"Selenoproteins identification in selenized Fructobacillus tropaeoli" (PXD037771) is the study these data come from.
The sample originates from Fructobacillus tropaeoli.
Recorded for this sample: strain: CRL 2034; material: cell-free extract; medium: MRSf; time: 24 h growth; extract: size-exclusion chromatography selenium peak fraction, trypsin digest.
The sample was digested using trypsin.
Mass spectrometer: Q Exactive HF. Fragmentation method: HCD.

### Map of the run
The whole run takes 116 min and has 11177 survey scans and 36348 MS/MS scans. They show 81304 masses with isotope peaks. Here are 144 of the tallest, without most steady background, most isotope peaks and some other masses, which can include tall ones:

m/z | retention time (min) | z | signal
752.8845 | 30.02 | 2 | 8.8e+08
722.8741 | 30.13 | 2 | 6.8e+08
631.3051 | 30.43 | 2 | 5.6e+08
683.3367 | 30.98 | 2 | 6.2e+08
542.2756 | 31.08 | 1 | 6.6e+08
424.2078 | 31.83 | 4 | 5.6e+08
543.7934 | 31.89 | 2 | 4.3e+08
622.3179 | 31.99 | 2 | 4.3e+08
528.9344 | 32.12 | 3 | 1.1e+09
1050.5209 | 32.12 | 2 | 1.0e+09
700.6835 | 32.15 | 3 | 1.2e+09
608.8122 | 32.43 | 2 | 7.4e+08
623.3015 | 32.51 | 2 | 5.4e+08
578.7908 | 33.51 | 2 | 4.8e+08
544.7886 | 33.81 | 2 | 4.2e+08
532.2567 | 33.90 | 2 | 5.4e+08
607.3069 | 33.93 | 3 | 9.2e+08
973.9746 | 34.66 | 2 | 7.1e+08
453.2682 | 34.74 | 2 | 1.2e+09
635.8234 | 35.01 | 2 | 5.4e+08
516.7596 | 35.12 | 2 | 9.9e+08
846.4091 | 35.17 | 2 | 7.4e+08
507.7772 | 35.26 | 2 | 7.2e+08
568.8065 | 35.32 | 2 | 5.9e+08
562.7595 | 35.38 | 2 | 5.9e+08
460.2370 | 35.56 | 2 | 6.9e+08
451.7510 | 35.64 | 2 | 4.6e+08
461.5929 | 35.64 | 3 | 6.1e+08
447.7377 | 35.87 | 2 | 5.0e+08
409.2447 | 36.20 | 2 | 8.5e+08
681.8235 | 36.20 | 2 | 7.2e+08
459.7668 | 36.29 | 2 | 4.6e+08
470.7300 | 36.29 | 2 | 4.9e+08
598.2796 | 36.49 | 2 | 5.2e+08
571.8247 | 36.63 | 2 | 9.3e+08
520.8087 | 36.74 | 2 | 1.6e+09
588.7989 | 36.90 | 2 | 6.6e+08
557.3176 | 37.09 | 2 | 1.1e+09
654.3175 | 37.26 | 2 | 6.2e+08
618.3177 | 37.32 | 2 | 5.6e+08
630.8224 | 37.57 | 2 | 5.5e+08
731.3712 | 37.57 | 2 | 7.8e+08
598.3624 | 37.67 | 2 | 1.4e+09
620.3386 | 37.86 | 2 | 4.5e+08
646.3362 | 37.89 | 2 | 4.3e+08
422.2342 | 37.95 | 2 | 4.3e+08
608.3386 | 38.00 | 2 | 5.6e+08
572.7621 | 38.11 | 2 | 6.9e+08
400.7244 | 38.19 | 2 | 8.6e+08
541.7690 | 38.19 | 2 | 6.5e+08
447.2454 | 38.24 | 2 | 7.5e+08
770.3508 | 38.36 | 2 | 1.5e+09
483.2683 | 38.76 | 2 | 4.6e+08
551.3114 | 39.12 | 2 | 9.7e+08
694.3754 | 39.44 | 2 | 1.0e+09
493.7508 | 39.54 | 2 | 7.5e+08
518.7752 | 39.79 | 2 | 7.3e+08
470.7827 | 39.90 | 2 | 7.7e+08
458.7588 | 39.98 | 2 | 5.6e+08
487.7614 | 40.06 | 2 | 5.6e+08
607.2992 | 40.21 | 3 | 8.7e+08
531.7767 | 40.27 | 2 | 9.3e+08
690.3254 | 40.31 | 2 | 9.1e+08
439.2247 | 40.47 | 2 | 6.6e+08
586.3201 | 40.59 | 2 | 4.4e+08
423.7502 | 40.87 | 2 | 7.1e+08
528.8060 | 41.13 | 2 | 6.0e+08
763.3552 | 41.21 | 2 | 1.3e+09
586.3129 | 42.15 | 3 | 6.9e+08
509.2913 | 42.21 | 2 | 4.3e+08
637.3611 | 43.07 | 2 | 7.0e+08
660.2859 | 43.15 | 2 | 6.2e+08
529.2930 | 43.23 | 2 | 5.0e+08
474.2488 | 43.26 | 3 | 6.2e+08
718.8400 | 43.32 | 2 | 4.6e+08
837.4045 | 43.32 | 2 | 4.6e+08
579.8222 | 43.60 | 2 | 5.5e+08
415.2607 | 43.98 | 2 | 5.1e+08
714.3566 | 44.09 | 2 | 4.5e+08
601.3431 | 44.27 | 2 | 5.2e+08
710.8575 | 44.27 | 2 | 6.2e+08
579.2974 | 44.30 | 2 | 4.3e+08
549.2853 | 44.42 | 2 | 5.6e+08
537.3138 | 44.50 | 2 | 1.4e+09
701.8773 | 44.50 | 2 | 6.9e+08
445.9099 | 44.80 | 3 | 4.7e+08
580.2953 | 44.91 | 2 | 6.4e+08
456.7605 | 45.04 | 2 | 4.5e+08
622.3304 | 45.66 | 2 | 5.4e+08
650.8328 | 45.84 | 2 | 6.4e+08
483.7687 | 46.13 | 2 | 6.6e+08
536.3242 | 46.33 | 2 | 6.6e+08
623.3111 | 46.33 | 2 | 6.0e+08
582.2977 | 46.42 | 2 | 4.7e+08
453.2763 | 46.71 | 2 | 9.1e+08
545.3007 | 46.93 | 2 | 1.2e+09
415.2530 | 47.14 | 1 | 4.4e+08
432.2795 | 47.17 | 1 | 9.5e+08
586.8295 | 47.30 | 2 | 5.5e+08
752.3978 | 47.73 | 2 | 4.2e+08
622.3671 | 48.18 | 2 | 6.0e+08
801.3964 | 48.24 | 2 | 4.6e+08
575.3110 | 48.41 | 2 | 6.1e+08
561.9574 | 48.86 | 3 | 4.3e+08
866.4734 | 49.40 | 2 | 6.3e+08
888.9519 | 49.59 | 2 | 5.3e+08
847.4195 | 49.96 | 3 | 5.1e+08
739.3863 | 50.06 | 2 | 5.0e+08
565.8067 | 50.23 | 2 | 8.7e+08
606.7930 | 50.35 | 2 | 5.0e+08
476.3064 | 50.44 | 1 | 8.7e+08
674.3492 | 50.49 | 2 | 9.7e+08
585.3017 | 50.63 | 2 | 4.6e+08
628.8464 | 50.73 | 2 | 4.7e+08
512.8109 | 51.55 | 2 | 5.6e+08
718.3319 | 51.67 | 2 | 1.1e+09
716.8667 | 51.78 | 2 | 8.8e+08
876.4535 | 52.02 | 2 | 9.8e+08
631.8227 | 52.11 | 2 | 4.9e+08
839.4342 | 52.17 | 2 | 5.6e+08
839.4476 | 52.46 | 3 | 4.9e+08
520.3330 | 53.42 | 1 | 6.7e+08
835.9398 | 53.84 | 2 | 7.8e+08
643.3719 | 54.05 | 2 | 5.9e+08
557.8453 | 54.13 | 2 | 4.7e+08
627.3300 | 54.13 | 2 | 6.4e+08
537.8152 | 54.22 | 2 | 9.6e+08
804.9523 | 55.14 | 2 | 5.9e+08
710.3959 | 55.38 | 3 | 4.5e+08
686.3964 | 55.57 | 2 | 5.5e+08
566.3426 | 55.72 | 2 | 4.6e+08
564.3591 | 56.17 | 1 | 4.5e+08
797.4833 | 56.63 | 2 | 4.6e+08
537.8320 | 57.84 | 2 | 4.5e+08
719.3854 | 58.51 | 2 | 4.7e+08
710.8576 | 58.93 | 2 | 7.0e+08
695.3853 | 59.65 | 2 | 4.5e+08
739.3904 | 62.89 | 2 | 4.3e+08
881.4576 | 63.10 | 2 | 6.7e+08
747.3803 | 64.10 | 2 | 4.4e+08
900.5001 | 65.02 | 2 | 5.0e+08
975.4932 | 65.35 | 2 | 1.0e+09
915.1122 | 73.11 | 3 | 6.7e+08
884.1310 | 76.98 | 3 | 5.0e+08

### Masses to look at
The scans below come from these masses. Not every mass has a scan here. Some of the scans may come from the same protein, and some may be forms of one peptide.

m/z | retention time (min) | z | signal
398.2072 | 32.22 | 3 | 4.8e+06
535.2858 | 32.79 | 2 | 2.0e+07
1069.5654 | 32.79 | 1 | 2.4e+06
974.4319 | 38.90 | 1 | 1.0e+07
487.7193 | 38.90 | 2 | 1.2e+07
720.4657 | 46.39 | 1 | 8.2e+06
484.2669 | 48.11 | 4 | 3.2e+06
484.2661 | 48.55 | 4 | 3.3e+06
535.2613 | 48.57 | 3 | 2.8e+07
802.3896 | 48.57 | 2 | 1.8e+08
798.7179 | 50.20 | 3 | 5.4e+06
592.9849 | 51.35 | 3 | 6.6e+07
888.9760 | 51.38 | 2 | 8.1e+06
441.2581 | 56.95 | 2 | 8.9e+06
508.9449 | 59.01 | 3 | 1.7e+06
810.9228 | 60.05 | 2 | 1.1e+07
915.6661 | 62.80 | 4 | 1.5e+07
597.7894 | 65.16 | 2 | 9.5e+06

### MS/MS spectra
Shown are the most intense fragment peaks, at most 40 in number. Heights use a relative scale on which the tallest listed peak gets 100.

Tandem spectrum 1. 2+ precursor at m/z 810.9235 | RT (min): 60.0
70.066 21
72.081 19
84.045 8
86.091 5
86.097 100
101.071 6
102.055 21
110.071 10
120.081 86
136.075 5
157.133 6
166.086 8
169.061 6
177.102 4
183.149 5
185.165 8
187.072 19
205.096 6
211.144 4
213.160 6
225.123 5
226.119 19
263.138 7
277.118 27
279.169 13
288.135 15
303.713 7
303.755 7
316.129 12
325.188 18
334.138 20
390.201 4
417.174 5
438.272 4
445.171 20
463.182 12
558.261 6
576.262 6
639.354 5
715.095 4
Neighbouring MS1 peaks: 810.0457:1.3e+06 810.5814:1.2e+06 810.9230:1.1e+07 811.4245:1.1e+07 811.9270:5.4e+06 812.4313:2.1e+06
Annotation:
  166.086 y1 +F
  279.169 y2 +I
  187.072 b2 +EG
  334.138 b3 +F
  463.182 b4 +E
  576.262 b5 +L
  169.061 b2-H2O
  316.129 b3-H2O
  445.171 b4-H2O
  558.261 b5-H2O
  102.055 a1
  177.102 int(GF-CO)
  185.165 int(VI-CO)
  205.096 int(GF)
  213.160 int(VI)
  226.119 int(PQ)
  277.118 int(FE)
  325.188 int(PQV)
  390.201 int(FEL)
  438.272 int(PQVI)
  70.066 immonium P
  72.081 immonium V
  84.045 immonium E-H2O
  86.097 immonium L/I
  101.071 immonium Q
  120.081 immonium F
Candidate peptides:
1. EGFELQASRPQVIF [0.70]
From: Large ribosomal subunit assembly factor BipA (bipA, A0A3F3H0F6), if the peptide is right

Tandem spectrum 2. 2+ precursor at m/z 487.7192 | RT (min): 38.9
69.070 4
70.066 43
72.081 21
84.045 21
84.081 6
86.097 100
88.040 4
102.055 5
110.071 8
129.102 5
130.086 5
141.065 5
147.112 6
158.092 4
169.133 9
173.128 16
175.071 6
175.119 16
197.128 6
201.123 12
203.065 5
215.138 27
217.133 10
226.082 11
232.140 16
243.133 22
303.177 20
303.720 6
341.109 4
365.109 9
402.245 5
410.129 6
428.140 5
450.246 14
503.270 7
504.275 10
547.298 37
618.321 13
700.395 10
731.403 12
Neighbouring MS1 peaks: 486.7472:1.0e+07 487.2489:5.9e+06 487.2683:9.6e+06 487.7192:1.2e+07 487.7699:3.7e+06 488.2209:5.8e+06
Annotation:
  175.119 y1 +R
  232.140 y2 +G
  303.177 y3 +A
  450.246 y4 +F
  547.298 y5 +P
  226.082 b2 +[Gln->pyro-Glu]-QN
  341.109 b3 +D
  428.140 b4 +S
  158.092 y1-NH3
  410.129 b4-H2O
  84.045 a1
  70.066 immonium P
  88.040 immonium D
Candidate peptides:
1. [Gln->pyro-Glu]-QNDSPFAGR [0.99]
From: Large ribosomal subunit assembly factor BipA (bipA, A0A3F3H0F6)

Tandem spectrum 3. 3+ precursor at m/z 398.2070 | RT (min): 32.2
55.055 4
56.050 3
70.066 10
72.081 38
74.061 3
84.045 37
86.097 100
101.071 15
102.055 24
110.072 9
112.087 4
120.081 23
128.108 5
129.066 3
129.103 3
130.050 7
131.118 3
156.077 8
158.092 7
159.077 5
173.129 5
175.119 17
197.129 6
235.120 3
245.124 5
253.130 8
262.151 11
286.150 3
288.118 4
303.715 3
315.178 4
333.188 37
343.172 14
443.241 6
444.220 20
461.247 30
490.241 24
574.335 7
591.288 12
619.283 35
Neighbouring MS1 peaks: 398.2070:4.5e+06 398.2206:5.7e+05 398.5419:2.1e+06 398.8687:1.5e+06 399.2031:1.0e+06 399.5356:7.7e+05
Annotation:
  175.119 y1 +R
  262.151 y2 +S
  333.188 y3 +A
  461.247 y4 +Q
  574.335 y5 +L
  286.150 b2 +RE
  343.172 b3 +G
  490.241 b4 +F
  619.283 b5 +E
  158.092 y1-NH3
  245.124 y2-NH3
  443.241 y4-H2O
  444.220 y4-NH3
  315.178 a3
  591.288 a5
  159.077 int(AS)
  84.045 immonium E-H2O
  86.097 immonium L/I
  101.071 immonium Q
  102.055 immonium E
  112.087 immonium R-NH3
  120.081 immonium F
Candidate peptides:
1. REGFELQASR [0.99]
From: Large ribosomal subunit assembly factor BipA (bipA, A0A3F3H0F6)

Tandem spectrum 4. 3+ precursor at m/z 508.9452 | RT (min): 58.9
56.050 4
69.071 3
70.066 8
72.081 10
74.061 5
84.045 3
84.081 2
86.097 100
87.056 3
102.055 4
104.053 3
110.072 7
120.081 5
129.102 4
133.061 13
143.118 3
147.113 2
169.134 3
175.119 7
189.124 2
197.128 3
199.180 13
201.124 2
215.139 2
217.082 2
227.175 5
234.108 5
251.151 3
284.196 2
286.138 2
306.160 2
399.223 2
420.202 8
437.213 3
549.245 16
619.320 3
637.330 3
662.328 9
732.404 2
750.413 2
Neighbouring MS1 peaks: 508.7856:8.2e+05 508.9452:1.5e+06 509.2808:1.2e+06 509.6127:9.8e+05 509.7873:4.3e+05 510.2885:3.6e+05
Annotation:
  175.119 y1 +R
  306.160 y2 +M
  420.202 y3 +N
  549.245 y4 +E
  662.328 y5 +I
  437.213 b4
  637.330 b6 +LS
  750.413 b7 +I
  619.320 b6-H2O
  732.404 b7-H2O
  199.180 int(IL-CO)
  201.124 int(LS)
  227.175 int(IL)
  251.151 int(LH)
  84.045 immonium E-H2O
  86.097 immonium L/I
  87.056 immonium N
  102.055 immonium E
  104.053 immonium M
  110.072 immonium H
Candidate peptides:
1. GELHLSILIENMR [0.99]
From: Large ribosomal subunit assembly factor BipA (bipA, A0A3F3H0F6)

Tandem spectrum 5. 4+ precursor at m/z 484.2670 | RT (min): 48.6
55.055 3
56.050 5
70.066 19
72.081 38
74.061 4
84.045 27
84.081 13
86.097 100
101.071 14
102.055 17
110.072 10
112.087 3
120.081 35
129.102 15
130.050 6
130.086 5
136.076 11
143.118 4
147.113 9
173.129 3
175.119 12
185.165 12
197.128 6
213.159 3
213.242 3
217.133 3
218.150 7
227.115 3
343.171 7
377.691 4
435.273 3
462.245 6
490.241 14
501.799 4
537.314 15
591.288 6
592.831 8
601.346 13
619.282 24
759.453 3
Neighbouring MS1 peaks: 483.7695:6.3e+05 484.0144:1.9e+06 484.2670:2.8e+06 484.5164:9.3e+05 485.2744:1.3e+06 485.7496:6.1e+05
Annotation:
  175.119 y1 +R
  435.273 y3 +IF
  759.453 y6 +PQV
  501.799 y8++ +SR
  537.314 y9++ +A
  601.346 y10++ +Q
  343.171 b3 +REG
  490.241 b4 +F
  619.282 b5 +E
  592.831 y10-NH3++
  462.245 a4
  591.288 a5
  185.165 int(VI-CO)
  213.159 int(VI)
  70.066 immonium P
  72.081 immonium V
  84.045 immonium E-H2O
  86.097 immonium L/I
  101.071 immonium Q
  102.055 immonium E
  112.087 immonium R-NH3
  120.081 immonium F
Candidate peptides:
1. REGFELQASRPQVIFR via the M+1 peak [0.99]
From: Large ribosomal subunit assembly factor BipA (bipA, A0A3F3H0F6)

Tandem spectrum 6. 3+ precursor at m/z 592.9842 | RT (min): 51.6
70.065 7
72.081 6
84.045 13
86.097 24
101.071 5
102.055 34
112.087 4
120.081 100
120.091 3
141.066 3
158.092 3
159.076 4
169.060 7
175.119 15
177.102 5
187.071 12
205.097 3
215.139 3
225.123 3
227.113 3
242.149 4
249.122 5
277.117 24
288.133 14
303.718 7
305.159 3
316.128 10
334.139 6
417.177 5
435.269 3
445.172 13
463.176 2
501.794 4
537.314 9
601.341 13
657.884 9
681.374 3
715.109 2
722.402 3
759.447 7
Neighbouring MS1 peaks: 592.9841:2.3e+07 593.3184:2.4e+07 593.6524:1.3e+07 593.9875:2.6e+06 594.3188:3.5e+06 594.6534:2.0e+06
Annotation:
  175.119 y1 +R
  435.269 y3 +IF
  759.447 y6 +PQV
  501.794 y8++ +SR
  537.314 y9++ +A
  601.341 y10++ +Q
  657.884 y11++ +L
  722.402 y12++ +E
  187.071 b2 +EG
  334.139 b3 +F
  463.176 b4 +E
  158.092 y1-NH3
  305.159 y2-NH3
  169.060 b2-H2O
  316.128 b3-H2O
  445.172 b4-H2O
  102.055 a1
  159.076 a2
  177.102 int(GF-CO)
  205.097 int(GF)
  242.149 int(LQ)
  249.122 int(FE-CO)
  277.117 int(FE)
  70.065 immonium P
  72.081 immonium V
  84.045 immonium E-H2O
  86.097 immonium L/I
  101.071 immonium Q
  112.087 immonium R-NH3
  120.081 immonium F
Candidate peptides:
1. EGFELQASRPQVIFR [0.99]
From: Large ribosomal subunit assembly factor BipA (bipA, A0A3F3H0F6)

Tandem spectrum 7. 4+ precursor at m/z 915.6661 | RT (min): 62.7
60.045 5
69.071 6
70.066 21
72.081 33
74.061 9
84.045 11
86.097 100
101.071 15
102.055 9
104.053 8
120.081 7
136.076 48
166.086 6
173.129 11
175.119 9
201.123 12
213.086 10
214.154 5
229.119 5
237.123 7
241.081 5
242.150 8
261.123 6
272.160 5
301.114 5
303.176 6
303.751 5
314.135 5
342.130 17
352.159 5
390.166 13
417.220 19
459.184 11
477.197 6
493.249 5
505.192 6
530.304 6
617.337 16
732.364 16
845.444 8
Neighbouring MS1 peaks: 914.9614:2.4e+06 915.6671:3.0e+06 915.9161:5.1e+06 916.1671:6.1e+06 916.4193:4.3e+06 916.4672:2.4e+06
Annotation:
  175.119 y1 +R
  303.176 y2 +Q
  417.220 y3 +N
  530.304 y4 +L
  617.337 y5 +S
  732.364 y6 +D
  845.444 y7 +I
  241.081 b2-H2O
  102.055 a1
  173.129 int(SI-CO)
  201.123 int(SI)
  213.086 int(PD)
  214.154 int(IQ-CO)
  229.119 int(ID)
  242.150 int(IQ)
  261.123 int(PY)
  301.114 int(DGQ)
  314.135 int(DTP)
  342.130 int(PDE)
  390.166 int(EPY)
  477.197 int(PYES)
  505.192 int(PDEY)
  60.045 immonium S
  70.066 immonium P
  72.081 immonium V
  74.061 immonium T
  84.045 immonium E-H2O
  86.097 immonium L/I
  101.071 immonium Q
  136.076 immonium Y
Candidate peptides:
1. EEDGQTTEPYESIQIDTPDEYSSTVIDSLNQR [0.60]
From: Large ribosomal subunit assembly factor BipA (bipA, A0A3F3H0F6), if the peptide is right

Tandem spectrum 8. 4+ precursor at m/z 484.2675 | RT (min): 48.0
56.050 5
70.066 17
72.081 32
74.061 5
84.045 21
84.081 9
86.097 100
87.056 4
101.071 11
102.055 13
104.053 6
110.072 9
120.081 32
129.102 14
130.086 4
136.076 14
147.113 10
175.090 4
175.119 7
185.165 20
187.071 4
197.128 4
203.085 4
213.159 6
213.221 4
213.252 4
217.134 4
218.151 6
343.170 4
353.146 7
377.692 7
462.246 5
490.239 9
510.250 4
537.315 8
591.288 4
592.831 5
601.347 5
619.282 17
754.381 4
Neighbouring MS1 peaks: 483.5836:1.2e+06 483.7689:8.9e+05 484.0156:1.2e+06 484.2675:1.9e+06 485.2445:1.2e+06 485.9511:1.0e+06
Annotation:
  175.119 y1 +R
  537.315 y9++
  601.347 y10++ +Q
  343.170 b3 +REG
  490.239 b4 +F
  619.282 b5 +E
  592.831 y10-NH3++
  462.246 a4
  591.288 a5
  185.165 int(VI-CO)
  187.071 int(EG)
  213.159 int(VI)
  70.066 immonium P
  72.081 immonium V
  84.045 immonium E-H2O
  86.097 immonium L/I
  101.071 immonium Q
  102.055 immonium E
  120.081 immonium F
Candidate peptides:
1. REGFELQASRPQVIFR via the M+1 peak [0.80]
From: Large ribosomal subunit assembly factor BipA (bipA, A0A3F3H0F6), if the peptide is right

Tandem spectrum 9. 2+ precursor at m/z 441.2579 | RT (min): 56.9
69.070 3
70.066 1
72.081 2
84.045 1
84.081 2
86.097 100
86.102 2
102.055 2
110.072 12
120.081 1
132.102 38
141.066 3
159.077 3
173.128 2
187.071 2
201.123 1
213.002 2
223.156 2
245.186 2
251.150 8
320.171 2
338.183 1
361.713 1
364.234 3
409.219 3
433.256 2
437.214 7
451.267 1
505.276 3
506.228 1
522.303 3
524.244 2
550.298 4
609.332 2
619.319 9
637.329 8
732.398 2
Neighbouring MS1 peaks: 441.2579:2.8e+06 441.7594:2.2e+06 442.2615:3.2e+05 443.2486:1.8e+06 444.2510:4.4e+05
Annotation:
  132.102 y1 +L
  245.186 y2 +I
  187.071 b2 +GE
  437.214 b4 +LH
  550.298 b5 +L
  637.329 b6 +S
  619.319 b6-H2O
  732.398 b7-H2O
  159.077 a2
  409.219 a4
  522.303 a5
  609.332 a6
  173.128 int(LS-CO)
  201.123 int(LS)
  223.156 int(LH-CO)
  251.150 int(LH)
  320.171 int(HLS-H2O)
  338.183 int(HLS)
  364.234 int(LHL)
  451.267 int(LHLS)
  84.045 immonium E-H2O
  86.097 immonium L/I
  102.055 immonium E
  110.072 immonium H
Candidate peptides:
1. GELHLSIL [0.98]
From: Large ribosomal subunit assembly factor BipA (bipA, A0A3F3H0F6)

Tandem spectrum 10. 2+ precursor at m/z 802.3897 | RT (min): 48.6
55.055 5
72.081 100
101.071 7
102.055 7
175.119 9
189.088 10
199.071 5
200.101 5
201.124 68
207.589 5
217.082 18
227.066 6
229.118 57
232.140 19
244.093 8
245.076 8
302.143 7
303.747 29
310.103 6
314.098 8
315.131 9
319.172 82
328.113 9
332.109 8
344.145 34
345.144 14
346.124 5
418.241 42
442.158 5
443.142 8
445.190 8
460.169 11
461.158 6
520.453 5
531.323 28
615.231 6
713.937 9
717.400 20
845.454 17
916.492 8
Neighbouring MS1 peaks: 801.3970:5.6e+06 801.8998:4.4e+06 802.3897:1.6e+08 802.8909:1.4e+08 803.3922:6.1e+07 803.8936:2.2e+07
Annotation:
  175.119 y1 +R
  232.140 y2 +G
  319.172 y3 +S
  418.241 y4 +V
  531.323 y5 +L
  717.400 y6 +W
  845.454 y8 +GA
  916.492 y9 +A
  229.118 b2 +VE
  344.145 b3 +D
  445.190 b4 +T
  302.143 y3-NH3
  201.124 a2
  189.088 int(DT-CO)
  199.071 int(DT-H2O)
  200.101 int(QA)
  217.082 int(DT)
  227.066 int(ED-H2O)
  244.093 int(DQ)
  245.076 int(ED)
  314.098 int(DTD-H2O)
  315.131 int(DQA)
  328.113 int(EDT-H2O)
  332.109 int(DTD)
  346.124 int(EDT)
  460.169 int(DTDQ)
  72.081 immonium V
  101.071 immonium Q
  102.055 immonium E
Candidate peptides:
1. VEDTDQAGAWLVSGR [0.99]
From: Large ribosomal subunit assembly factor BipA (bipA, A0A3F3H0F6)

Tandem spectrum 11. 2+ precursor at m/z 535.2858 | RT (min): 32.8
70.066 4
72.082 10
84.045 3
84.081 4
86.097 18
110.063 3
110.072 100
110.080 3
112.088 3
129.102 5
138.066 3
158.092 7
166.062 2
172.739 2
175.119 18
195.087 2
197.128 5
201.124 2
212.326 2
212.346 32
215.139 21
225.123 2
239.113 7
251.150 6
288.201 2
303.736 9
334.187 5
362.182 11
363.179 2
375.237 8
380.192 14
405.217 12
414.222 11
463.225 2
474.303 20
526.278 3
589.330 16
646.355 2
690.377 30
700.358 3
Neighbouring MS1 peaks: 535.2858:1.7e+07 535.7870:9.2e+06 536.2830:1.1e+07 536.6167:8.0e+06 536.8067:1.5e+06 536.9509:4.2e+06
Annotation:
  175.119 y1 +R
  288.201 y2 +L
  375.237 y3 +S
  474.303 y4 +V
  589.330 y5 +D
  690.377 y6 +T
  414.222 y7++ +H
  380.192 b3 +ELH
  158.092 y1-NH3
  405.217 y7-H2O++
  225.123 b2-H2O
  362.182 b3-H2O
  463.225 b4-H2O
  215.139 a2
  526.278 p-H2O++
  201.124 int(SL)
  239.113 int(HT)
  251.150 int(LH)
  72.082 immonium V
  84.045 immonium E-H2O
  86.097 immonium L/I
  110.072 immonium H
  112.088 immonium R-NH3
Candidate peptides:
1. ELHTDVSLR [0.99]
From: Large ribosomal subunit assembly factor BipA (bipA, A0A3F3H0F6)

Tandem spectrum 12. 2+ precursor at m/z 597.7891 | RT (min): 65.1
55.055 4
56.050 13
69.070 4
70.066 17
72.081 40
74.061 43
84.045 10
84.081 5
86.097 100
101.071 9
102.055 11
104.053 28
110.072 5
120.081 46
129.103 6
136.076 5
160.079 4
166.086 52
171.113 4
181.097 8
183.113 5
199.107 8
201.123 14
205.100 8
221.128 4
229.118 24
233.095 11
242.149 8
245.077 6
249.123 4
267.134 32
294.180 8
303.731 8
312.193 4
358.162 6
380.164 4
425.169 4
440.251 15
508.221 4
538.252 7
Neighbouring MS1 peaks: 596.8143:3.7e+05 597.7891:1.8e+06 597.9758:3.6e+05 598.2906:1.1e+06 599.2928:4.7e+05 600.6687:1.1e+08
Annotation:
  166.086 y1 +F
  267.134 y2 +T
  229.118 b2 +ID
  358.162 b3 +E
  249.123 y2-H2O
  380.164 y3-H2O
  508.221 y4-H2O
  538.252 b5-H2O
  201.123 a2
  171.113 int(PT-CO)
  181.097 int(PT-H2O)
  199.107 int(PT)
  205.100 int(MT-CO)
  233.095 int(MT)
  242.149 int(LQ)
  245.077 int(DE)
  294.180 int(PTL-H2O)
  312.193 int(PTL)
  440.251 int(PTLQ)
  70.066 immonium P
  74.061 immonium T
  84.045 immonium E-H2O
  86.097 immonium L/I
  101.071 immonium Q
  102.055 immonium E
  104.053 immonium M
  120.081 immonium F
Candidate peptides:
1. IDEPTLQMTF [0.60]
From: Large ribosomal subunit assembly factor BipA (bipA, A0A3F3H0F6), if the peptide is right

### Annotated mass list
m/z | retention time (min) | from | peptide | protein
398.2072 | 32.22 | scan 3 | REGFELQASR | bipA
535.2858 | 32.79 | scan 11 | ELHTDVSLR | bipA
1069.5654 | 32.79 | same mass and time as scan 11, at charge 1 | ELHTDVSLR | bipA
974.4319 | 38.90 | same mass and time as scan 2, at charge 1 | [Gln->pyro-Glu]-QNDSPFAGR | bipA
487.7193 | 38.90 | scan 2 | [Gln->pyro-Glu]-QNDSPFAGR | bipA
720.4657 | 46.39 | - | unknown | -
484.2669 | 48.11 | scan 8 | REGFELQASRPQVIFR via the M+1 peak (uncertain) | bipA, if the peptide is right
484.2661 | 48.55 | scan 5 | REGFELQASRPQVIFR via the M+1 peak | bipA
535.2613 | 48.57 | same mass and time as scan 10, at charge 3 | VEDTDQAGAWLVSGR | bipA
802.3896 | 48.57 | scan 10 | VEDTDQAGAWLVSGR | bipA
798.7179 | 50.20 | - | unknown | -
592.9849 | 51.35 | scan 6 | EGFELQASRPQVIFR | bipA
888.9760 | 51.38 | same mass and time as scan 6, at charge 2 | EGFELQASRPQVIFR | bipA
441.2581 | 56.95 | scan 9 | GELHLSIL | bipA
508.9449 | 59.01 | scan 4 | GELHLSILIENMR | bipA
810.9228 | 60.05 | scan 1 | EGFELQASRPQVIF (uncertain) | bipA, if the peptide is right
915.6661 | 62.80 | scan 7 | EEDGQTTEPYESIQIDTPDEYSSTVIDSLNQR (uncertain) | bipA, if the peptide is right
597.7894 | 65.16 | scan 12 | IDEPTLQMTF (uncertain) | bipA, if the peptide is right

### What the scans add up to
- Scans 2, 3, 4, 5, 6, 9, 10 and 11: 8 peptides of Large ribosomal subunit assembly factor BipA (bipA, A0A3F3H0F6). These scans cover residues 320-328 and 345-397 of its 612 residues. Scans 1, 7, 8 and 12 may belong here too.